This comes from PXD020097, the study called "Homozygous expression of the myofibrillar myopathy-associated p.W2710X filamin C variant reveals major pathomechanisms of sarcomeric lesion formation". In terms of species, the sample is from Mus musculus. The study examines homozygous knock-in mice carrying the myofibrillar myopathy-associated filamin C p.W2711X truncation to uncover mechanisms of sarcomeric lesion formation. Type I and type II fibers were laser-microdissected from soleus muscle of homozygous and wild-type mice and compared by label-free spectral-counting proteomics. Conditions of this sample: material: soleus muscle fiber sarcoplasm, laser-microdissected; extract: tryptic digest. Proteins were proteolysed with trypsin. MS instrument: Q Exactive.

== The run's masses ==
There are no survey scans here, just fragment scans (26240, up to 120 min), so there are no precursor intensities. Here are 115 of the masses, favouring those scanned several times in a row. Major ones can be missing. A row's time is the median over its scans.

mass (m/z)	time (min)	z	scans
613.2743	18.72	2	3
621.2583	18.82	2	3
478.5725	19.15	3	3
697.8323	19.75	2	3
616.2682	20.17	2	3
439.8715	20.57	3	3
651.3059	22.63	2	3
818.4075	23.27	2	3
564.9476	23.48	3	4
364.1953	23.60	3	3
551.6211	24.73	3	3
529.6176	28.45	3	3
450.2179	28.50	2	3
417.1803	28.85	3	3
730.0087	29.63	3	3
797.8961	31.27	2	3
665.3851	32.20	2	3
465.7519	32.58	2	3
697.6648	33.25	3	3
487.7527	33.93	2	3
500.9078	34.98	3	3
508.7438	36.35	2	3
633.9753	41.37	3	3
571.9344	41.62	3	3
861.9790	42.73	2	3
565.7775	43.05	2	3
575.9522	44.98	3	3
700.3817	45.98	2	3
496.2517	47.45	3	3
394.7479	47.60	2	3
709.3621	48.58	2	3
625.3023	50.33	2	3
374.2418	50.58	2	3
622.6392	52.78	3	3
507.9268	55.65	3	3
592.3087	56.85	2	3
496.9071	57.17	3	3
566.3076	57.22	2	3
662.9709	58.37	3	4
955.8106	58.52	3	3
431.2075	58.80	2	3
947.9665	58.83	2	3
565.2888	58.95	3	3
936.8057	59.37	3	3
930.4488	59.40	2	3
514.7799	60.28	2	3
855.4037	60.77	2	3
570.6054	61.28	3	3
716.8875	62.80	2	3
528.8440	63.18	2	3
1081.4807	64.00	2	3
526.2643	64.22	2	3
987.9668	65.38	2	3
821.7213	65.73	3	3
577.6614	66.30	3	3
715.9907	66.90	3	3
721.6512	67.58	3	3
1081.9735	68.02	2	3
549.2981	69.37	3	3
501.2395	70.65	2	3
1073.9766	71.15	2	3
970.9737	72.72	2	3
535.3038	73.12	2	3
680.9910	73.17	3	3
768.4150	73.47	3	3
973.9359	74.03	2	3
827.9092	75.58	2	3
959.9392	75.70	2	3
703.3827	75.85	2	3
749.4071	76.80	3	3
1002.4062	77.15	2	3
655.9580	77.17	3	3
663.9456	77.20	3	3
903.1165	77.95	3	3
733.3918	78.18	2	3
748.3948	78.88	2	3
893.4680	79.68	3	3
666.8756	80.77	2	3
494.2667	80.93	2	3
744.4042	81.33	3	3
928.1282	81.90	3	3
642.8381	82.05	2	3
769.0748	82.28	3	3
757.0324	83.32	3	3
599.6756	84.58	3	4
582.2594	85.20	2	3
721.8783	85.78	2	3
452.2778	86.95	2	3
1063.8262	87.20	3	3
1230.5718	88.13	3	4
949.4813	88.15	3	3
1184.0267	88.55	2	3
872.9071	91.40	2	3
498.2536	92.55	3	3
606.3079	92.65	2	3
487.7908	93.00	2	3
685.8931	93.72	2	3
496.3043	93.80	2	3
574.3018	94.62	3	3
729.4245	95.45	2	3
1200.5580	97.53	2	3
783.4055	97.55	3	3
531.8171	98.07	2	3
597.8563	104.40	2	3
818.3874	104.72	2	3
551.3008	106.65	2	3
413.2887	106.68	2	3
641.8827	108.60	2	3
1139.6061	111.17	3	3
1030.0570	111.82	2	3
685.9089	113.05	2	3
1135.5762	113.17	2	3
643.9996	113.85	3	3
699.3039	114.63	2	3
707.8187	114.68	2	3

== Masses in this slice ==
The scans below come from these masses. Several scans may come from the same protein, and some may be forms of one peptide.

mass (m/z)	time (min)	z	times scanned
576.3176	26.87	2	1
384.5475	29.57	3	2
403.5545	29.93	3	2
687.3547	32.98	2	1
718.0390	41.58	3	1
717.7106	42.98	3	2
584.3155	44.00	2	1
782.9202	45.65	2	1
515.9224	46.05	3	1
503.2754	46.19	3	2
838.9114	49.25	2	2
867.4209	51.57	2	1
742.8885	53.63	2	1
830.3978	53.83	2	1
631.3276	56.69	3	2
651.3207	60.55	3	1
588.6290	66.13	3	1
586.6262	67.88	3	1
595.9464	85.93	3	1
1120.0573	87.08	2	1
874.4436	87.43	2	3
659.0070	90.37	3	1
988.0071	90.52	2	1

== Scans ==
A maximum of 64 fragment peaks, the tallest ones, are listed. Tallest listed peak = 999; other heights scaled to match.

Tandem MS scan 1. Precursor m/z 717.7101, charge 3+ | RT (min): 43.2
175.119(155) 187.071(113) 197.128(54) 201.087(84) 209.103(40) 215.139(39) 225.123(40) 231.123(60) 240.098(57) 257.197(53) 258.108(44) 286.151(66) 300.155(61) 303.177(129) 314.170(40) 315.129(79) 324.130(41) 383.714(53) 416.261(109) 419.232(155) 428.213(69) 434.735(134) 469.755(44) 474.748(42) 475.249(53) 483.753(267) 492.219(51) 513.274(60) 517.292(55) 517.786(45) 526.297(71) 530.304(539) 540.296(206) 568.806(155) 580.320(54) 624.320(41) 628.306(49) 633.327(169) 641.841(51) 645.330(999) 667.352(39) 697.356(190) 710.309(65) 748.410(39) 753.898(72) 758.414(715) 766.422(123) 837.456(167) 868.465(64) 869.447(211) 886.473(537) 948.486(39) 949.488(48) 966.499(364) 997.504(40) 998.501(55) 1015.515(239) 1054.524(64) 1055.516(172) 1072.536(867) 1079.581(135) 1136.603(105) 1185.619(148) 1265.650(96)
Candidate peptides:
* KKHADSVAELGEQIDNLQR 0.99
Source protein: Myosin-7 (Myh7, Q91Z83) (or a close relative)
Identified fragments: 175.12 (y1 +R), 303.18 (y2 +Q), 416.26 (y3 +L), 530.30 (y4 +N), 645.33 (y5 +D), 758.41 (y6 +I), 886.47 (y7 +Q), 1015.52 (y8 +E), 1072.54 (y9 +G), 1185.62 (y10 +L), 257.20 (b2 +KK), 580.32 (b5 +HAD), 667.35 (b6 +S), 766.42 (b7 +V), 383.71 (b7^2), 837.46 (b8 +A), 419.23 (b8^2), 966.50 (b9 +E), 483.75 (b9^2), 1079.58 (b10 +L), 540.30 (b10^2), 1136.60 (b11 +G), 568.81 (b11^2), 1265.65 (b12 +E), 633.33 (b12^2), 697.36 (b13^2 +Q), 753.90 (b14^2 +I), 286.15 (y2-NH3), 513.27 (y4-NH3), 628.31 (y5-NH3), 868.47 (y7-H2O), 869.45 (y7-NH3), 434.74 (y7-H2O^2), 997.50 (y8-H2O), 1054.52 (y9-H2O), 1055.52 (y9-NH3), 748.41 (b7-H2O), 948.49 (b9-H2O), 474.75 (b9-H2O^2), 624.32 (b12-H2O^2), 187.07 (int(AD)), 201.09 (int(AE)), 209.10 (int(HA)), 240.10 (int(EQ-H2O)), 258.11 (int(EQ)), 300.16 (int(VAE)), 314.17 (int(AEL)), 315.13 (int(GEQ)), 324.13 (int(HAD)), 428.21 (int(LGEQ))

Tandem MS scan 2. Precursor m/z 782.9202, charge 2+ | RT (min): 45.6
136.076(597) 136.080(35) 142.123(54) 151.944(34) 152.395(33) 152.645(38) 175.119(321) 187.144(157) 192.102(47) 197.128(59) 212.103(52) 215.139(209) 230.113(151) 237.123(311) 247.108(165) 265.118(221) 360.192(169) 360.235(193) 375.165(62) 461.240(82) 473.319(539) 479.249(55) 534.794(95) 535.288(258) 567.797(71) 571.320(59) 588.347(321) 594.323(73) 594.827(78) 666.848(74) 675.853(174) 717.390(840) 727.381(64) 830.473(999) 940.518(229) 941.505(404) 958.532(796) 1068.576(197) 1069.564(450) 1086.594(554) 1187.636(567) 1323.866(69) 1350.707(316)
Candidate peptides:
* LTYTQQLEDLK[Carbamidomethyl]R 0.90
Source protein: Myosin-7 (Myh7, Q91Z83)
Identified fragments: 175.12 (y1 +R), 360.24 (y2 +K[Carbamidomethyl]), 473.32 (y3 +L), 588.35 (y4 +D), 717.39 (y5 +E), 830.47 (y6 +L), 958.53 (y7 +Q), 1086.59 (y8 +Q), 1187.64 (y9 +T), 594.32 (y9^2), 1350.71 (y10 +Y), 675.85 (y10^2), 215.14 (b2 +LT), 479.25 (b4 +YT), 571.32 (y4-NH3), 940.52 (y7-H2O), 941.51 (y7-NH3), 1068.58 (y8-H2O), 1069.56 (y8-NH3), 534.79 (y8-H2O^2), 535.29 (y8-NH3^2), 666.85 (y10-H2O^2), 197.13 (b2-H2O), 360.19 (b3-H2O), 461.24 (b4-H2O), 187.14 (a2), 212.10 (int(TQ-H2O)), 230.11 (int(TQ)), 237.12 (int(TY-CO)), 247.11 (int(TY-H2O)), 265.12 (int(TY)), 136.08 (immonium Y), 594.83 (y9^2 isotope)

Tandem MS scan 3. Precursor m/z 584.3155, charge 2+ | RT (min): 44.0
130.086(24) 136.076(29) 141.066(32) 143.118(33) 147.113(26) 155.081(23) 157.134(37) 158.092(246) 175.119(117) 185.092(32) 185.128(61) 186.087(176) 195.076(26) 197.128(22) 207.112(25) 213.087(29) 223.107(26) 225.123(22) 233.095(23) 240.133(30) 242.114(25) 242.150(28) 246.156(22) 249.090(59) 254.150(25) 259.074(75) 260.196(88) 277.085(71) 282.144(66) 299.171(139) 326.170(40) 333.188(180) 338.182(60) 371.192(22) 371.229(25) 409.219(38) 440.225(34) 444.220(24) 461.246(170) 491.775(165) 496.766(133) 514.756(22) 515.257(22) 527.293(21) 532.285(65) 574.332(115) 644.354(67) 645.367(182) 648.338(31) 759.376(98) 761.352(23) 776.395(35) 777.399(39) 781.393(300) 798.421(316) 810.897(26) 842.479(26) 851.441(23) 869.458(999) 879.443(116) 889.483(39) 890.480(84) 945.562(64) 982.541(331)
Candidate peptides:
* NALAH[Oxidation]ALQSAR 0.90
Source protein: Myosin-7 (Myh7, Q91Z83) (or a close relative)
Identified fragments: 175.12 (y1 +R), 246.16 (y2 +A), 333.19 (y3 +S), 461.25 (y4 +Q), 574.33 (y5 +L), 645.37 (y6 +A), 798.42 (y7 +H[Oxidation]), 869.46 (y8 +A), 982.54 (y9 +L), 491.78 (y9^2), 527.29 (y10^2 +A), 186.09 (b2 +NA), 299.17 (b3 +L), 444.22 (y4-NH3), 781.39 (y7-NH3), 851.44 (y8-H2O), 282.14 (b3-NH3), 409.22 (b8-H2O^2), 158.09 (a2), 157.13 (int(AL-CO)), 185.13 (int(AL)), 242.15 (int(LQ)), 338.18 (int(LAH[Oxidation]))

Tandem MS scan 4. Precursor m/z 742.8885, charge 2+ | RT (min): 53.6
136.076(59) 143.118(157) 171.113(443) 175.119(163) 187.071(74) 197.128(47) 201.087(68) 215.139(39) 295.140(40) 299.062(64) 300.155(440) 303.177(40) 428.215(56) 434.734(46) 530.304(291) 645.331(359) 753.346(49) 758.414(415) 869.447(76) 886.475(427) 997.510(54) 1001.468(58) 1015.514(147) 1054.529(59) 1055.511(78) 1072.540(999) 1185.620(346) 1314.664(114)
Relative to scan 1, the neutral mass is about 666.35 Da lighter. The peaks in common include scan 1's y2, y4, y5, y6, y7, y8, y9 and y10. Shifted by that mass: that scan's b8 to 171.11 (b2 here), b9 to 300.16 (b3 here).
Candidate peptides:
* VAELGEQIDNLQR 0.99
Source protein: Myosin-7 (Myh7, Q91Z83) (or a close relative)
Identified fragments: 175.12 (y1 +R), 303.18 (y2 +Q), 530.30 (y4 +NL), 645.33 (y5 +D), 758.41 (y6 +I), 886.48 (y7 +Q), 1015.51 (y8 +E), 1072.54 (y9 +G), 1185.62 (y10 +L), 1314.66 (y11 +E), 171.11 (b2 +VA), 300.16 (b3 +E), 869.45 (y7-NH3), 434.73 (y7-H2O^2), 997.51 (y8-H2O), 1054.53 (y9-H2O), 1055.51 (y9-NH3), 143.12 (a2), 187.07 (int(GE)), 201.09 (int(AE)), 428.22 (int(LGEQ))

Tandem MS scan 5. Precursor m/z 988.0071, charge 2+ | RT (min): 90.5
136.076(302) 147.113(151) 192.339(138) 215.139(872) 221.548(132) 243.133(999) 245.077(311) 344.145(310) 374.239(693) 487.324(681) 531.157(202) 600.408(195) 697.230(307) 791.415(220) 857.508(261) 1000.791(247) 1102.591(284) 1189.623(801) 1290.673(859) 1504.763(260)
Candidate peptides:
* LELDDVTSNMEQIIK[Formyl]AK 0.90
Source protein: Myosin-7 (Myh7, Q91Z83) (or a close relative)
Identified fragments: 147.11 (y1 +K), 374.24 (y3 +K[Formyl]A), 487.32 (y4 +I), 600.41 (y5 +I), 857.51 (y7 +EQ), 1102.59 (y9 +NM), 1189.62 (y10 +S), 1290.67 (y11 +T), 1504.76 (y13 +DV), 243.13 (b2 +LE), 215.14 (a2), 344.15 (int(LDD))

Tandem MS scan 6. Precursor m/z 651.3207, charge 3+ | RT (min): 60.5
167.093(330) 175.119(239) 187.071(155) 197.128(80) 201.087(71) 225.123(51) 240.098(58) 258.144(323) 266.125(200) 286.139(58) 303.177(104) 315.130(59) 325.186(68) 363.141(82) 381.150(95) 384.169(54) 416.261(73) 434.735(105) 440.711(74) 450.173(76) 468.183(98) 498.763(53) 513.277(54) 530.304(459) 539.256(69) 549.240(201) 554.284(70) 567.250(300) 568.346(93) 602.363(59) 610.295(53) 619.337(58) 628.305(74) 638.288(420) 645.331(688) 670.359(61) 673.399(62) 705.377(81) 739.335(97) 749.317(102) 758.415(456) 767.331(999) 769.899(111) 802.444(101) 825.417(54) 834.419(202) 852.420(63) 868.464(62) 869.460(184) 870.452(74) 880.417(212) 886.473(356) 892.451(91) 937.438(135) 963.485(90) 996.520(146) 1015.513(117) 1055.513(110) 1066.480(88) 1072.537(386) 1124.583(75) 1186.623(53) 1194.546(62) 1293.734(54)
Against scan 1, the neutral mass is about 199.17 Da lighter. The peaks in common include scan 1's y2, y3, y4, y5, y6, y7, y8 and y9. Shifted by that mass: scan 1's b5 to 381.15 (b3 here), b6 to 468.18 (b4 here), b7 to 567.25 (b5 here), b8 to 638.29 (b6 here), b9 to 767.33 (b7 here).
Candidate peptides:
* H[Carbamidomethyl]ADSVAELGEQIDNLQR 0.55
* [Carbamidomethyl]-HADSVAELGEQIDNLQR 0.15
Same sequence; the site is what is uncertain.
Source protein: Myosin-7 (Myh7, Q91Z83) (or a close relative), if the peptide is right
Identified fragments for the first candidate: 175.12 (y1 +R), 303.18 (y2 +Q), 416.26 (y3 +L), 530.30 (y4 +N), 645.33 (y5 +D), 758.42 (y6 +I), 886.47 (y7 +Q), 1015.51 (y8 +E), 1072.54 (y9 +G), 266.13 (b2 +H[Carbamidomethyl]A), 381.15 (b3 +D), 468.18 (b4 +S), 567.25 (b5 +V), 638.29 (b6 +A), 767.33 (b7 +E), 384.17 (b7^2), 880.42 (b8 +L), 440.71 (b8^2), 937.44 (b9 +G), 1066.48 (b10 +E), 1194.55 (b11 +Q), 513.28 (y4-NH3), 628.31 (y5-NH3), 868.46 (y7-H2O), 434.74 (y7-H2O^2), 1055.51 (y9-NH3), 363.14 (b3-H2O), 450.17 (b4-H2O), 549.24 (b5-H2O), 749.32 (b7-H2O), 167.09 (a1), 539.26 (a5), 610.30 (a6), 739.34 (a7), 852.42 (a8), 187.07 (int(AD)), 201.09 (int(AE)), 258.14 (int(SVA)), 315.13 (int(GEQ))

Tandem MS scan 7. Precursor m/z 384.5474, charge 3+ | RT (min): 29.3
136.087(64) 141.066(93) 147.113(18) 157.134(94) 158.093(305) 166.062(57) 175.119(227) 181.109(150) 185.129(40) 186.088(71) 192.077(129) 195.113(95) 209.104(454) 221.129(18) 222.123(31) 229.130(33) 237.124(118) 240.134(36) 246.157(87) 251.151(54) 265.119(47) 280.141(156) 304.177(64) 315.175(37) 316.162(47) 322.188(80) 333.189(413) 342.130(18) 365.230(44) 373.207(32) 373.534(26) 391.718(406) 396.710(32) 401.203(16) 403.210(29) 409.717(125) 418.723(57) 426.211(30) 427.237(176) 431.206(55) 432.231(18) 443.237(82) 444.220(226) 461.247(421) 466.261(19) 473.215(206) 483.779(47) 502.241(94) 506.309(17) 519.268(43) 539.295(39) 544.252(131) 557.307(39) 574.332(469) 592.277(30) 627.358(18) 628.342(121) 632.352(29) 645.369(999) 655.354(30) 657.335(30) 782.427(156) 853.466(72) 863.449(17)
Compared with scan 3, this peptide measures about 16.00 Da lighter. The peaks in common include that scan's b2, y1, y2, y3, y4, y5 and y6. Moved by the same mass, divided by the ion's charge: scan 3's y7 to 782.43, y8 to 853.47, y9^2 to 483.78.
Candidate peptides:
* NALAHALQSAR 0.99
Source protein: Myosin-7 (Myh7, Q91Z83) (or a close relative)
Identified fragments: 175.12 (y1 +R), 246.16 (y2 +A), 333.19 (y3 +S), 461.25 (y4 +Q), 574.33 (y5 +L), 645.37 (y6 +A), 782.43 (y7 +H), 391.72 (y7^2), 853.47 (y8 +A), 427.24 (y8^2), 483.78 (y9^2 +L), 186.09 (b2 +NA), 229.13 (y2-NH3), 315.18 (y3-H2O), 316.16 (y3-NH3), 443.24 (y4-H2O), 444.22 (y4-NH3), 222.12 (y4-H2O^2), 557.31 (y5-NH3), 627.36 (y6-H2O), 628.34 (y6-NH3), 418.72 (y8-NH3^2), 158.09 (a2), 157.13 (int(AL-CO)), 181.11 (int(AH-CO)), 185.13 (int(AL)), 209.10 (int(AH)), 280.14 (int(AHA)), 322.19 (int(LAH))

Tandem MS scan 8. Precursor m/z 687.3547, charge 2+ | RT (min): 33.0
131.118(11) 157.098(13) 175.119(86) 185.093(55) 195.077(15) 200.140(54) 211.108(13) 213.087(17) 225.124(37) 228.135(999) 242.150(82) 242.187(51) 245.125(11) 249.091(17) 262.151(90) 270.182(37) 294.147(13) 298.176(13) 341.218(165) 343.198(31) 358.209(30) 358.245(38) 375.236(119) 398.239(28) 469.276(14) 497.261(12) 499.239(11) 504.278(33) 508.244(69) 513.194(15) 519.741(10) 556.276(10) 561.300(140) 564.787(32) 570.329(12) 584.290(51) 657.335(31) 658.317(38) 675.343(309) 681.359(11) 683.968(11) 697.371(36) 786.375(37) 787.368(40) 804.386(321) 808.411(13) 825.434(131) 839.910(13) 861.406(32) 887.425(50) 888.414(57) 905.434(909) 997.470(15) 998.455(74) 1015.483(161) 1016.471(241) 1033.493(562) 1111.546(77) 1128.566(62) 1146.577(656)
Candidate peptides:
* AK[Formyl]LQTENGELSR 0.85
* [Formyl]-AKLQTENGELSR 0.05
Same sequence; the site is what is uncertain.
Source protein: Myosin-7 (Myh7, Q91Z83)
Identified fragments for the first candidate: 175.12 (y1 +R), 262.15 (y2 +S), 375.24 (y3 +L), 504.28 (y4 +E), 561.30 (y5 +G), 675.34 (y6 +N), 804.39 (y7 +E), 905.43 (y8 +T), 1033.49 (y9 +Q), 1146.58 (y10 +L), 228.14 (b2 +AK[Formyl]), 341.22 (b3 +L), 469.28 (b4 +Q), 570.33 (b5 +T), 245.13 (y2-NH3), 358.21 (y3-NH3), 657.34 (y6-H2O), 658.32 (y6-NH3), 786.38 (y7-H2O), 887.43 (y8-H2O), 888.41 (y8-NH3), 1015.48 (y9-H2O), 1016.47 (y9-NH3), 508.24 (y9-H2O^2), 1128.57 (y10-H2O), 564.79 (y10-H2O^2), 211.11 (b2-NH3), 681.36 (b6-H2O), 200.14 (a2), 242.15 (int(LQ)), 242.19 (int(K[Formyl]L-CO)), 270.18 (int(K[Formyl]L)), 343.20 (int(LQT)), 398.24 (int(K[Formyl]LQ))

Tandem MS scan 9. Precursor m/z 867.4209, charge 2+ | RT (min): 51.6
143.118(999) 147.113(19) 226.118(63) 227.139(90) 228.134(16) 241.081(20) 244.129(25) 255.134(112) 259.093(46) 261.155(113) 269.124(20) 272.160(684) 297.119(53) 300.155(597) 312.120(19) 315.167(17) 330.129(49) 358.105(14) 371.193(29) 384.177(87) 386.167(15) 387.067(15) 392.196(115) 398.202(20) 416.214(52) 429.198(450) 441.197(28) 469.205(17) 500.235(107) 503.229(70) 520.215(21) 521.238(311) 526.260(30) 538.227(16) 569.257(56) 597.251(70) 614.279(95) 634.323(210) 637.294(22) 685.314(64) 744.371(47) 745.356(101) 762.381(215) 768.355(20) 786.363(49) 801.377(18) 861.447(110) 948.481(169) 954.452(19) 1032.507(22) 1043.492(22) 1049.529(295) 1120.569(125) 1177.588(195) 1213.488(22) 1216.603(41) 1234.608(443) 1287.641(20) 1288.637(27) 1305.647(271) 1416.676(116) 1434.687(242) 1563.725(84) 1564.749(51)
Candidate peptides:
* [Carbamidomethyl]-LEEAGGATSVQIEMNK 0.80
Source protein: Myosin-7 (Myh7, Q91Z83) (or a close relative), if the peptide is right
Identified fragments: 147.11 (y1 +K), 261.16 (y2 +N), 392.20 (y3 +M), 521.24 (y4 +E), 634.32 (y5 +I), 762.38 (y6 +Q), 861.45 (y7 +V), 948.48 (y8 +S), 1049.53 (y9 +T), 1120.57 (y10 +A), 1177.59 (y11 +G), 1234.61 (y12 +G), 1305.65 (y13 +A), 1434.69 (y14 +E), 1563.73 (y15 +E), 300.16 (b2 +[Carbamidomethyl]-LE), 429.20 (b3 +E), 500.24 (b4 +A), 614.28 (b6 +GG), 685.31 (b7 +A), 786.36 (b8 +T), 244.13 (y2-NH3), 503.23 (y4-H2O), 744.37 (y6-H2O), 745.36 (y6-NH3), 1032.51 (y9-NH3), 1216.60 (y12-H2O), 1287.64 (y13-H2O), 1416.68 (y14-H2O), 768.36 (b8-H2O), 954.45 (b10-H2O), 143.12 (a1), 272.16 (a2), 228.13 (int(VQ)), 241.08 (int(EE-H2O)), 259.09 (int(EE)), 312.12 (int(EEA-H2O)), 315.17 (int(SVQ)), 330.13 (int(EEA)), 371.19 (int(QIE)), 416.21 (int(TSVQ)), 1288.64 (y13-H2O isotope)

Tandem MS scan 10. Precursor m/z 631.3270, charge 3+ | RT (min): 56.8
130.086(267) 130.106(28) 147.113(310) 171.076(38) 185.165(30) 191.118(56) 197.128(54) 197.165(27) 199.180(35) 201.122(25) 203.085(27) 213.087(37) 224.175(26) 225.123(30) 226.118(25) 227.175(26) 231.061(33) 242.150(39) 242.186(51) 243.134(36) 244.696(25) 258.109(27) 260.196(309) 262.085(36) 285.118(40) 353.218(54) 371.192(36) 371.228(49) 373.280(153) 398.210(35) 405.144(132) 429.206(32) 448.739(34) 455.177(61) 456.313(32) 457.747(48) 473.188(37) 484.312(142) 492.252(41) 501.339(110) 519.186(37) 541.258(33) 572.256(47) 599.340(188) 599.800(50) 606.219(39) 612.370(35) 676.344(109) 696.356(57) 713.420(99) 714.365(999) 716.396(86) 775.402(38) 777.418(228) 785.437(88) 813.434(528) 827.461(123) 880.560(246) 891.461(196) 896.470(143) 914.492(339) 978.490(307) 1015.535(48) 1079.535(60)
Candidate peptides:
* KLELDDVTSNM[Oxidation]EQIIK 0.99
Source protein: Myosin-7 (Myh7, Q91Z83) (or a close relative)
Identified fragments: 147.11 (y1 +K), 260.20 (y2 +I), 373.28 (y3 +I), 501.34 (y4 +Q), 777.42 (y6 +M[Oxidation]E), 891.46 (y7 +N), 978.49 (y8 +S), 1079.54 (y9 +T), 242.19 (b2 +KL), 371.23 (b3 +E), 484.31 (b4 +L), 599.34 (b5 +D), 714.37 (b6 +D), 813.43 (b7 +V), 457.75 (b8^2 +T), 130.09 (y1-NH3), 612.37 (y5-H2O), 713.42 (y6-CH4SO), 827.46 (y7-CH4SO), 914.49 (y8-CH4SO), 1015.54 (y9-CH4SO), 224.18 (b2-H2O), 353.22 (b3-H2O), 696.36 (b6-H2O), 896.47 (b8-H2O), 448.74 (b8-H2O^2), 492.25 (b9-H2O^2), 785.44 (a7), 199.18 (int(II-CO)), 201.12 (int(VT)), 225.12 (int(LE-H2O)), 227.18 (int(II)), 231.06 (int(DD)), 242.15 (int(QI)), 243.13 (int(LE)), 258.11 (int(EQ)), 262.09 (int(NM[Oxidation])), 371.19 (int(EQI)), 405.14 (int(M[Oxidation]EQ)), 473.19 (int(ELDD)), 519.19 (int(NM[Oxidation]EQ))

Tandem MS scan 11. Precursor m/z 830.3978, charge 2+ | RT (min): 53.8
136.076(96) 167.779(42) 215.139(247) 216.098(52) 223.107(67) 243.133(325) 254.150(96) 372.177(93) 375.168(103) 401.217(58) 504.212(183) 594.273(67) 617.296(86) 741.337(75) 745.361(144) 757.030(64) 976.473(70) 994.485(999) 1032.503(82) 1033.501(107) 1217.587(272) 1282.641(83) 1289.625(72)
Candidate peptides:
* LEEAGGATSVQIEMN[Ammonia-loss]K 0.75
Source protein: Myosin-7 (Myh7, Q91Z83) (or a close relative), if the peptide is right
Identified fragments: 375.17 (y3 +MN[Ammonia-loss]K), 504.21 (y4 +E), 617.30 (y5 +I), 745.36 (y6 +Q), 1032.50 (y9 +TSV), 1217.59 (y12 +GGA), 243.13 (b2 +LE), 372.18 (b3 +E), 215.14 (a2), 1033.50 (y9 isotope)

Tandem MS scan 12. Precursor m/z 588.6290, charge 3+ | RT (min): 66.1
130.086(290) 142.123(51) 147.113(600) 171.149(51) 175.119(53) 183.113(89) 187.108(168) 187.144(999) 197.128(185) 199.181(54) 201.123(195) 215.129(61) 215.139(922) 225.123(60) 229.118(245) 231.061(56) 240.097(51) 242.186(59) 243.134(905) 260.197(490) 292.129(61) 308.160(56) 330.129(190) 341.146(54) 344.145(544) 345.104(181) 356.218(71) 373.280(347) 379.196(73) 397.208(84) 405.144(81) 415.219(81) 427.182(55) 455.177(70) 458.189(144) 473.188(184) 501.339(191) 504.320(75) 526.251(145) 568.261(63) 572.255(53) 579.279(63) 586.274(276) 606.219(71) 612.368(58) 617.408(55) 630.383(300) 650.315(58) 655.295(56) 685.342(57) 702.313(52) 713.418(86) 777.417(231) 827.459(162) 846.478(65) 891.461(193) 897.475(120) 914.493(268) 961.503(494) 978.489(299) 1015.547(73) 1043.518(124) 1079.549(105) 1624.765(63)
Relative to scan 10, this peptide measures about 128.09 Da lighter. Shared peaks include scan 10's y1, y2, y3, y4, y6, y7, y8 and y9. Moved by the same mass: scan 10's b3 to 243.13 (b2 here), b4 to 356.22 (b3 here), b6 to 586.27 (b5 here), b7 to 685.34 (b6 here).
Candidate peptides:
* LELDDVTSNM[Oxidation]EQIIK 0.99
Source protein: Myosin-7 (Myh7, Q91Z83) (or a close relative)
Identified fragments: 147.11 (y1 +K), 260.20 (y2 +I), 373.28 (y3 +I), 187.14 (y3^2), 501.34 (y4 +Q), 630.38 (y5 +E), 777.42 (y6 +M[Oxidation]), 891.46 (y7 +N), 978.49 (y8 +S), 1079.55 (y9 +T), 243.13 (b2 +LE), 356.22 (b3 +L), 586.27 (b5 +DD), 685.34 (b6 +V), 130.09 (y1-NH3), 242.19 (y2-H2O), 612.37 (y5-H2O), 713.42 (y6-CH4SO), 827.46 (y7-CH4SO), 914.49 (y8-CH4SO), 1015.55 (y9-CH4SO), 225.12 (b2-H2O), 568.26 (b5-H2O), 215.14 (a2), 183.11 (int(VT-H2O)), 201.12 (int(VT)), 229.12 (int(LD)), 231.06 (int(DD)), 330.13 (int(DDV)), 344.15 (int(LDD)), 405.14 (int(M[Oxidation]EQ)), 473.19 (int(ELDD))

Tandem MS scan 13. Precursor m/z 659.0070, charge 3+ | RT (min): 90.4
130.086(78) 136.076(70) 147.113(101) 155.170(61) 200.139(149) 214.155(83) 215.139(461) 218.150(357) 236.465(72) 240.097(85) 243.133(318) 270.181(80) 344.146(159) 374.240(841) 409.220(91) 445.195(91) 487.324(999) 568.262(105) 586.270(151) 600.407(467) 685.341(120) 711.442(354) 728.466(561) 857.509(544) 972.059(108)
The same neutral mass as scan 5, at another charge and at about the same time. Recurring here: scan 5's b2, y1, y3, y4, y5 and y7.
Candidate peptides:
* LELDDVTSNMEQIIK[Formyl]AK 0.90
Source protein: Myosin-7 (Myh7, Q91Z83) (or a close relative)
Identified fragments: 147.11 (y1 +K), 218.15 (y2 +A), 374.24 (y3 +K[Formyl]), 487.32 (y4 +I), 600.41 (y5 +I), 728.47 (y6 +Q), 857.51 (y7 +E), 243.13 (b2 +LE), 586.27 (b5 +LDD), 685.34 (b6 +V), 130.09 (y1-NH3), 200.14 (y2-H2O), 711.44 (y6-NH3), 568.26 (b5-H2O), 215.14 (a2), 270.18 (int(IK[Formyl])), 344.15 (int(LDD))

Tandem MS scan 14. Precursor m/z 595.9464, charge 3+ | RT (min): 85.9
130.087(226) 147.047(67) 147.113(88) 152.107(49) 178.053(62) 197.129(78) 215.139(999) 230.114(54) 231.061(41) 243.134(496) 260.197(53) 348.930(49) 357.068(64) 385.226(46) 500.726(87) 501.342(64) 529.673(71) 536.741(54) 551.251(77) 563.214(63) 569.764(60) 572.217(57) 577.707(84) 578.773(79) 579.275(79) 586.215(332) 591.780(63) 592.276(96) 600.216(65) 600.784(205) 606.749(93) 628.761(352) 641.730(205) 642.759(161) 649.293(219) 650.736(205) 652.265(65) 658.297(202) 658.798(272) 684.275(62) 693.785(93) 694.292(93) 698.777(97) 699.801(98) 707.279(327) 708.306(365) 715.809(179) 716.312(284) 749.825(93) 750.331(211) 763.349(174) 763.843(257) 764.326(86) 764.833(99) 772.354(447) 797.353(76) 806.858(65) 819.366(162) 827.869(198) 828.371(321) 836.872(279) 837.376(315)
Compared with scan 12, the neutral mass is about 21.95 Da heavier. Recurring here: that scan's b2, y1, y2 and y4.
Candidate peptides:
* LELDDVTSNMEQIIK plus a calcium ion in place of two protons (+37.947 Da), site not determined 0.90
Source protein: Myosin-7 (Myh7, Q91Z83) (or a close relative)
Identified fragments: 147.11 (y1 +K), 260.20 (y2 +I), 501.34 (y4 +QI), 500.73 (y8^2), 551.25 (y9^2 +T), 600.78 (y10^2 +V), 658.30 (y11^2 +D), 715.81 (y12^2 +D), 772.35 (y13^2 +L), 836.87 (y14^2 +E), 243.13 (b2 +LE), 130.09 (y1-NH3), 591.78 (y10-H2O^2), 592.28 (y10-NH3^2), 649.29 (y11-H2O^2), 763.35 (y13-H2O^2), 763.84 (y13-NH3^2), 827.87 (y14-H2O^2), 215.14 (a2), 231.06 (int(DD)), 658.80 (y11^2 isotope), 716.31 (y12^2 isotope), 828.37 (y14-H2O^2 isotope), 837.38 (y14^2 isotope)

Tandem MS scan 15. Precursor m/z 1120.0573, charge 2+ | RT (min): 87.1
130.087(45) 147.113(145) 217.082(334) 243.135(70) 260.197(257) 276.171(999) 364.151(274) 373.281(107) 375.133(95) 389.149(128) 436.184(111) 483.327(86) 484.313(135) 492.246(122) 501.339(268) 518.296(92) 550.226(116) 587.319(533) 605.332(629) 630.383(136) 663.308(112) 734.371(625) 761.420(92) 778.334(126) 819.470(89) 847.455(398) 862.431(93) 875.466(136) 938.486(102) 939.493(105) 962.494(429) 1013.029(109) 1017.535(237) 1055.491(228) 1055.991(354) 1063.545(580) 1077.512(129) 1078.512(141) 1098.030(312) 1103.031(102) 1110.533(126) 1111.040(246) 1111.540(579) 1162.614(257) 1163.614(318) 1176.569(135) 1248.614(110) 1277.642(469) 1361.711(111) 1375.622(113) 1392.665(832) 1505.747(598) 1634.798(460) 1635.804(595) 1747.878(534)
Against scan 10, the neutral mass is about 347.14 Da heavier. Shared peaks include scan 10's y1, y2, y3 and y4.
Candidate peptides:
* SEFKLELDDVTSNMEQIIK 0.99
Source protein: Myosin-7 (Myh7, Q91Z83) (or a close relative)
Identified fragments: 147.11 (y1 +K), 260.20 (y2 +I), 373.28 (y3 +I), 501.34 (y4 +Q), 630.38 (y5 +E), 761.42 (y6 +M), 875.47 (y7 +N), 1063.55 (y9 +TS), 1162.61 (y10 +V), 1392.67 (y12 +DD), 1505.75 (y13 +L), 1634.80 (y14 +E), 1747.88 (y15 +L), 938.49 (y16^2 +K), 217.08 (b2 +SE), 364.15 (b3 +F), 492.25 (b4 +K), 605.33 (b5 +L), 734.37 (b6 +E), 847.46 (b7 +L), 1077.51 (b9 +DD), 1176.57 (b10 +V), 130.09 (y1-NH3), 483.33 (y4-H2O), 484.31 (y4-NH3), 587.32 (b5-H2O), 1111.54 (precursor-NH3^2), 243.14 (int(LE)), 276.17 (int(FK)), 375.13 (int(NME)), 389.15 (int(MEQ)), 518.30 (int(EFKL)), 1078.51 (b9 isotope), 1163.61 (y10 isotope), 1635.80 (y14 isotope)

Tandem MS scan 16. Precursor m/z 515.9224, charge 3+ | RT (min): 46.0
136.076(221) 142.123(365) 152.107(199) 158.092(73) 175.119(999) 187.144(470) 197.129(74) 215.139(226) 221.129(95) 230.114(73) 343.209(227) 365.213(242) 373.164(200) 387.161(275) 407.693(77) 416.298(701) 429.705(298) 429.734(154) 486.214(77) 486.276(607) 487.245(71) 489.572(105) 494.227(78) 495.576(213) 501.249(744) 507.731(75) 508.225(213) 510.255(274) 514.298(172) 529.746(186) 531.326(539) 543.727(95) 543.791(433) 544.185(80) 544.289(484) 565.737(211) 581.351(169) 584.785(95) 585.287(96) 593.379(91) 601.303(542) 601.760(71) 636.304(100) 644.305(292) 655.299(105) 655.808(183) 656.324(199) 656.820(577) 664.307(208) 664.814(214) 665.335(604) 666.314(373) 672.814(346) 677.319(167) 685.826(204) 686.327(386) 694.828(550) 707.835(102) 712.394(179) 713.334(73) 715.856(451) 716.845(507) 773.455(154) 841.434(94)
Against scan 2, this peptide measures about 19.08 Da lighter. The peaks in common include that scan's b2 and y1. Shifted by that mass, divided by the ion's charge: scan 2's y9^2 to 584.79, y10^2 to 666.31.
Candidate peptides:
* LTYTQQLEDLKR, carrying a calcium ion in place of two protons (+37.947 Da) at an undetermined site 0.90
Source protein: Myosin-7 (Myh7, Q91Z83)
Identified fragments: 175.12 (y1 +R), 416.30 (y3 +LK), 531.33 (y4 +D), 584.79 (y9^2), 666.31 (y10^2 +Y), 716.85 (y11^2 +T), 215.14 (b2 +LT), 686.33 (b11^2), 158.09 (y1-NH3), 514.30 (y4-NH3), 707.84 (y11-H2O^2), 197.13 (b2-H2O), 677.32 (b11-H2O^2), 187.14 (a2), 510.26 (precursor-NH3^3), 494.23 (int(TYTQ)), 136.08 (immonium Y), 585.29 (y9^2 isotope)

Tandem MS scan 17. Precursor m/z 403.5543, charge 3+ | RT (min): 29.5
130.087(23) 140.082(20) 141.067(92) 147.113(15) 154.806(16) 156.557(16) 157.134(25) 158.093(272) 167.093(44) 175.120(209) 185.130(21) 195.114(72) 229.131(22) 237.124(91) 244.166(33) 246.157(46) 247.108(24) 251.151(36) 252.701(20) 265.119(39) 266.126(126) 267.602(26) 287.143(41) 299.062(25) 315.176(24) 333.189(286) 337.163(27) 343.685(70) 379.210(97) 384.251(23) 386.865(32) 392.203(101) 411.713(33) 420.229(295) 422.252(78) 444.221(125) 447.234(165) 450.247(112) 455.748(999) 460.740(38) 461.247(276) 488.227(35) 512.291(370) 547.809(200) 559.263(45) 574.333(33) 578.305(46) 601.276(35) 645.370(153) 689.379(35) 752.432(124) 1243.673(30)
Against scan 7, the neutral mass is about 57.02 Da heavier. Recurring here: that scan's y1, y2, y3, y4, y5 and y6. Moved by the same mass, divided by the ion's charge: scan 7's y7^2 to 420.23, y8^2 to 455.75, y9^2 to 512.29.
Candidate peptides:
* NALAH[Carbamidomethyl]ALQSAR 0.90
Source protein: Myosin-7 (Myh7, Q91Z83) (or a close relative)
Identified fragments: 175.12 (y1 +R), 246.16 (y2 +A), 333.19 (y3 +S), 461.25 (y4 +Q), 574.33 (y5 +L), 645.37 (y6 +A), 420.23 (y7^2 +H[Carbamidomethyl]), 455.75 (y8^2 +A), 512.29 (y9^2 +L), 547.81 (y10^2 +A), 229.13 (y2-NH3), 315.18 (y3-H2O), 444.22 (y4-NH3), 411.71 (y7-NH3^2), 447.23 (y8-NH3^2), 158.09 (a2), 157.13 (int(AL-CO)), 185.13 (int(AL)), 266.13 (int(AH[Carbamidomethyl])), 337.16 (int(AH[Carbamidomethyl]A)), 379.21 (int(LAH[Carbamidomethyl])), 450.25 (int(ALAH[Carbamidomethyl]))

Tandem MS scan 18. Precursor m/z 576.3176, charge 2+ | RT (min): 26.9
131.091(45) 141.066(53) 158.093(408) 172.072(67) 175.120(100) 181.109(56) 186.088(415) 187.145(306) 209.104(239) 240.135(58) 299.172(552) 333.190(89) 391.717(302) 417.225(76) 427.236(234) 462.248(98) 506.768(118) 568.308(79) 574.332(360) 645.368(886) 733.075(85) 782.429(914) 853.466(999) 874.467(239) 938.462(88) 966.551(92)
The same neutral mass as scan 7, in a different charge state, but 2 min earlier. Recurring here: scan 7's y1, y3, y5, y6, y7, y7^2, y8 and y8^2.
Candidate peptides:
* NALAHALQSAR 0.99
Source protein: Myosin-7 (Myh7, Q91Z83) (or a close relative)
Identified fragments: 175.12 (y1 +R), 333.19 (y3 +SA), 574.33 (y5 +LQ), 645.37 (y6 +A), 782.43 (y7 +H), 391.72 (y7^2), 853.47 (y8 +A), 427.24 (y8^2), 966.55 (y9 +L), 186.09 (b2 +NA), 299.17 (b3 +L), 158.09 (a2), 181.11 (int(AH-CO)), 209.10 (int(AH))

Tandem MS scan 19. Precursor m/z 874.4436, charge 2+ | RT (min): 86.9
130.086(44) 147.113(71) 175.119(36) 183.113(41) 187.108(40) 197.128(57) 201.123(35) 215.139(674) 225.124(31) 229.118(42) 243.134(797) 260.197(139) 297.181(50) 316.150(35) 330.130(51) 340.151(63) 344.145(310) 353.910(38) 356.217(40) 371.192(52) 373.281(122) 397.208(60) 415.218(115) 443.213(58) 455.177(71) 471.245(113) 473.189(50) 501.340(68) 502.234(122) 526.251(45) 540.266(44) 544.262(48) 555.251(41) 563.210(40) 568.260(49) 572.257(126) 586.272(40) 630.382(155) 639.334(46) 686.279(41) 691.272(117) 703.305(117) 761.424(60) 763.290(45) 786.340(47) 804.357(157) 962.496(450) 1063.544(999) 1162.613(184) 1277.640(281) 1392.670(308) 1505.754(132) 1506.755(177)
Against scan 12, this peptide measures about 15.99 Da lighter. Shared peaks include that scan's b2, b3, b5, y1, y2, y3, y4 and y5. Moved by the same mass: that scan's y6 to 761.42, y8 to 962.50, y9 to 1063.54.
Candidate peptides:
* LELDDVTSNMEQIIK 0.99
Source protein: Myosin-7 (Myh7, Q91Z83) (or a close relative)
Identified fragments: 147.11 (y1 +K), 260.20 (y2 +I), 373.28 (y3 +I), 501.34 (y4 +Q), 630.38 (y5 +E), 761.42 (y6 +M), 962.50 (y8 +SN), 1063.54 (y9 +T), 1162.61 (y10 +V), 1277.64 (y11 +D), 1392.67 (y12 +D), 1505.75 (y13 +L), 243.13 (b2 +LE), 356.22 (b3 +L), 471.25 (b4 +D), 586.27 (b5 +D), 130.09 (y1-NH3), 225.12 (b2-H2O), 568.26 (b5-H2O), 215.14 (a2), 183.11 (int(VT-H2O)), 201.12 (int(VT)), 229.12 (int(LD)), 316.15 (int(DVT)), 330.13 (int(DDV)), 344.15 (int(LDD)), 371.19 (int(EQI)), 443.21 (int(LDDV)), 473.19 (int(ELDD)), 502.23 (int(MEQI)), 1506.76 (y13 isotope)

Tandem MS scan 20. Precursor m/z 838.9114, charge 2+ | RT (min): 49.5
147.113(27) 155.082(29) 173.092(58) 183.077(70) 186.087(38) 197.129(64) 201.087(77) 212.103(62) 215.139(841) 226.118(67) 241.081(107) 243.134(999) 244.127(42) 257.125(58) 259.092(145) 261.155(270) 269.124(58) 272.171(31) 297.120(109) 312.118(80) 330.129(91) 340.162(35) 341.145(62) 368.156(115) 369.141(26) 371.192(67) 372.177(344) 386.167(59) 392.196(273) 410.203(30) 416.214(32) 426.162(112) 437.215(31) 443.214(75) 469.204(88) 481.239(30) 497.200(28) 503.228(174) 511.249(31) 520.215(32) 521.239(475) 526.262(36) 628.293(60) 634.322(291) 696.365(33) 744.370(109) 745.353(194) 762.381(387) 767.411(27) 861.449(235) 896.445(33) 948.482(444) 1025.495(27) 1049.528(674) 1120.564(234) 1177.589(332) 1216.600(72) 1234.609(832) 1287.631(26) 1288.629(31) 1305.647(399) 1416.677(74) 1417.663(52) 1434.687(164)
Candidate peptides:
* LEEAGGATSVQIEMNK 0.99
Source protein: Myosin-7 (Myh7, Q91Z83) (or a close relative)
Identified fragments: 147.11 (y1 +K), 261.16 (y2 +N), 392.20 (y3 +M), 521.24 (y4 +E), 634.32 (y5 +I), 762.38 (y6 +Q), 861.45 (y7 +V), 948.48 (y8 +S), 1049.53 (y9 +T), 1120.56 (y10 +A), 1177.59 (y11 +G), 1234.61 (y12 +G), 1305.65 (y13 +A), 1434.69 (y14 +E), 243.13 (b2 +LE), 372.18 (b3 +E), 443.21 (b4 +A), 628.29 (b7 +GGA), 1416.68 (b14), 244.13 (y2-NH3), 503.23 (y4-H2O), 744.37 (y6-H2O), 745.35 (y6-NH3), 1216.60 (y12-H2O), 1287.63 (y13-H2O), 1288.63 (y13-NH3), 1417.66 (y14-NH3), 1025.50 (b11-H2O), 215.14 (a2), 155.08 (int(AT-H2O)), 173.09 (int(AT)), 183.08 (int(EA-H2O)), 186.09 (int(AGG)), 201.09 (int(EA)), 241.08 (int(EE-H2O)), 257.13 (int(AGGA)), 259.09 (int(EE)), 312.12 (int(EEA-H2O)), 330.13 (int(EEA)), 371.19 (int(QIE)), 416.21 (int(TSVQ))

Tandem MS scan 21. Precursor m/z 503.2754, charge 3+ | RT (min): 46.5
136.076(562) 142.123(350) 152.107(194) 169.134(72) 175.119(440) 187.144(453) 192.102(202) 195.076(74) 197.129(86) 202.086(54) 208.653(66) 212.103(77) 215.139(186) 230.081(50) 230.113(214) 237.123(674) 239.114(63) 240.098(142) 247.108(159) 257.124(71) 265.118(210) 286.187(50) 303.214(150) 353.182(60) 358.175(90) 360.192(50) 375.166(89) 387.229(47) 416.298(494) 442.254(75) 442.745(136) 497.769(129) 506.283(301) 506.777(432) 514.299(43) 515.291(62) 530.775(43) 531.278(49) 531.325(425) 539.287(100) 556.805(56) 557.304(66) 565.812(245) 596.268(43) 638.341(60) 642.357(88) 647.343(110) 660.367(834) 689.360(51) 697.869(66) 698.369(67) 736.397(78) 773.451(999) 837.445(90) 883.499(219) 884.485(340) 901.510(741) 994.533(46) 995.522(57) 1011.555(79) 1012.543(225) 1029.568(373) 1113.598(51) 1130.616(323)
Compared with scan 2, this peptide measures about 57.02 Da lighter. The peaks in common include scan 2's b2 and y1. Shifted by that mass: that scan's y2 to 303.21, y3 to 416.30, y4 to 531.33, y5 to 660.37, y6 to 773.45.
Candidate peptides:
* LTYTQQLEDLKR 0.99
Source protein: Myosin-7 (Myh7, Q91Z83)
Identified fragments: 175.12 (y1 +R), 303.21 (y2 +K), 416.30 (y3 +L), 208.65 (y3^2), 531.33 (y4 +D), 660.37 (y5 +E), 773.45 (y6 +L), 387.23 (y6^2), 901.51 (y7 +Q), 1029.57 (y8 +Q), 515.29 (y8^2), 1130.62 (y9 +T), 565.81 (y9^2), 647.34 (y10^2 +Y), 697.87 (y11^2 +T), 215.14 (b2 +LT), 286.19 (y2-NH3), 514.30 (y4-NH3), 642.36 (y5-H2O), 883.50 (y7-H2O), 884.49 (y7-NH3), 442.25 (y7-H2O^2), 442.75 (y7-NH3^2), 1011.56 (y8-H2O), 1012.54 (y8-NH3), 506.28 (y8-H2O^2), 506.78 (y8-NH3^2), 1113.60 (y9-NH3), 556.81 (y9-H2O^2), 557.30 (y9-NH3^2), 638.34 (y10-H2O^2), 689.36 (y11-NH3^2), 197.13 (b2-H2O), 360.19 (b3-H2O), 187.14 (a2), 212.10 (int(TQ-H2O)), 230.11 (int(TQ)), 237.12 (int(TY-CO)), 247.11 (int(TY-H2O)), 257.12 (int(QQ)), 265.12 (int(TY)), 358.18 (int(TQQ)), 136.08 (immonium Y), 698.37 (y11^2 isotope)

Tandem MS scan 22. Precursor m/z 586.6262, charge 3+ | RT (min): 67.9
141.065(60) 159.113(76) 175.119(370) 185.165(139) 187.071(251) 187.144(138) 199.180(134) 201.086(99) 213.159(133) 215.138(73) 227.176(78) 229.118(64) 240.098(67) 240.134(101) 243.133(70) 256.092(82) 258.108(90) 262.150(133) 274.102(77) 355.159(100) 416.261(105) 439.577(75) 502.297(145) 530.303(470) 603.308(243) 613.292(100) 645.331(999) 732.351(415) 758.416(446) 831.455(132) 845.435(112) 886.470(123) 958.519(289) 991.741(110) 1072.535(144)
Against scan 4, the neutral mass is about 273.09 Da heavier. Recurring here: that scan's y1, y4, y5, y6, y7 and y9.
Candidate peptides:
* ADSVAELGEQIDNLQR 0.99
Source protein: Myosin-7 (Myh7, Q91Z83) (or a close relative)
Identified fragments: 175.12 (y1 +R), 416.26 (y3 +LQ), 530.30 (y4 +N), 645.33 (y5 +D), 758.42 (y6 +I), 886.47 (y7 +Q), 1072.54 (y9 +GE), 187.07 (b2 +AD), 274.10 (b3 +S), 256.09 (b3-H2O), 355.16 (b4-H2O), 201.09 (int(AE)), 215.14 (int(EL-CO)), 229.12 (int(ID)), 240.10 (int(EQ-H2O)), 243.13 (int(EL)), 258.11 (int(EQ))

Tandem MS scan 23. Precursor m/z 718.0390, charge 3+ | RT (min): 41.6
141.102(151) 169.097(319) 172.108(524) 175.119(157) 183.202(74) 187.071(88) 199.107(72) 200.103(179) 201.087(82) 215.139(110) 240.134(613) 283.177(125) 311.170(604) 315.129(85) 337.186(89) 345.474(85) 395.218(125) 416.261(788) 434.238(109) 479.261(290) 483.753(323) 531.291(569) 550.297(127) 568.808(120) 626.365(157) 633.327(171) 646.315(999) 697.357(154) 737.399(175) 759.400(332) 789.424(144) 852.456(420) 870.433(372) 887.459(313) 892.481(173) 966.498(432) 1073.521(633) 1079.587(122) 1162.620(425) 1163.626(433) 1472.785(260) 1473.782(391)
Against scan 1, the neutral mass is about 0.99 Da heavier. The peaks in common include scan 1's b9, b9^2, b10, b11^2, b12^2, b13^2, y1 and y3. Shifted by that mass: scan 1's y4 to 531.29, y5 to 646.32, y6 to 759.40, y7 to 887.46, y9 to 1073.52.
Candidate peptides:
* KKHADSVAELGEQIDN[Deamidated]LQR 0.98
Source protein: Myosin-7 (Myh7, Q91Z83) (or a close relative)
Identified fragments: 175.12 (y1 +R), 416.26 (y3 +LQ), 531.29 (y4 +N[Deamidated]), 646.32 (y5 +D), 759.40 (y6 +I), 887.46 (y7 +Q), 1073.52 (y9 +GE), 966.50 (b9), 483.75 (b9^2), 1079.59 (b10 +L), 568.81 (b11^2 +G), 633.33 (b12^2 +E), 697.36 (b13^2 +Q), 870.43 (y7-NH3), 187.07 (int(AD)), 201.09 (int(AE)), 315.13 (int(GEQ))

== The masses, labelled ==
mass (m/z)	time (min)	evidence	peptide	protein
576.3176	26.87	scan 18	NALAHALQSAR	Myh7 (or a close relative)
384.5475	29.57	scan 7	NALAHALQSAR	Myh7 (or a close relative)
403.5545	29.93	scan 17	NALAH[Carbamidomethyl]ALQSAR	Myh7 (or a close relative)
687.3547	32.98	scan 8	AK[Formyl]LQTENGELSR (site uncertain)	Myh7
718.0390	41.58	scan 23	KKHADSVAELGEQIDN[Deamidated]LQR	Myh7 (or a close relative)
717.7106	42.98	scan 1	KKHADSVAELGEQIDNLQR	Myh7 (or a close relative)
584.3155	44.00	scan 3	NALAH[Oxidation]ALQSAR	Myh7 (or a close relative)
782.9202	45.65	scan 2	LTYTQQLEDLK[Carbamidomethyl]R	Myh7
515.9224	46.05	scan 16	LTYTQQLEDLKR + a calcium ion in place of two protons (+37.947 Da) (site open)	Myh7
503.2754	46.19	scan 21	LTYTQQLEDLKR	Myh7
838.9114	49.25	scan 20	LEEAGGATSVQIEMNK	Myh7 (or a close relative)
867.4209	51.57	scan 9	[Carbamidomethyl]-LEEAGGATSVQIEMNK (uncertain)	Myh7 (or a close relative), if the peptide is right
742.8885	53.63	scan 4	VAELGEQIDNLQR	Myh7 (or a close relative)
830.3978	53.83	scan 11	LEEAGGATSVQIEMN[Ammonia-loss]K (uncertain)	Myh7 (or a close relative), if the peptide is right
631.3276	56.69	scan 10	KLELDDVTSNM[Oxidation]EQIIK	Myh7 (or a close relative)
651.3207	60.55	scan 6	H[Carbamidomethyl]ADSVAELGEQIDNLQR (uncertain)	Myh7 (or a close relative), if the peptide is right
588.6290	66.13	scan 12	LELDDVTSNM[Oxidation]EQIIK	Myh7 (or a close relative)
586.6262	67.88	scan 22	ADSVAELGEQIDNLQR	Myh7 (or a close relative)
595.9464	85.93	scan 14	LELDDVTSNMEQIIK and a calcium ion in place of two protons (+37.947 Da), position not fixed by the fragments	Myh7 (or a close relative)
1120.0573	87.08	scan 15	SEFKLELDDVTSNMEQIIK	Myh7 (or a close relative)
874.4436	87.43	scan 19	LELDDVTSNMEQIIK	Myh7 (or a close relative)
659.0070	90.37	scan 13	LELDDVTSNMEQIIK[Formyl]AK	Myh7 (or a close relative)
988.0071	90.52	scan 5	LELDDVTSNMEQIIK[Formyl]AK	Myh7 (or a close relative)

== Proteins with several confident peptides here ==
- Scans 1, 2, 3, 4, 5, 7, 8, 10, 12, 13, 14, 15, 16, 17, 18, 19, 20, 21, 22 and 23: 11 peptides of Myosin-7 (Myh7, Q91Z83). These scans cover residues 1150-1165, 1194-1212, 1222-1242, 1278-1289, 1306-1317 and 1327-1337 of its 1935 residues. 9 of the peptides could also come from a close relative. Scans 6, 9 and 11 may belong here too.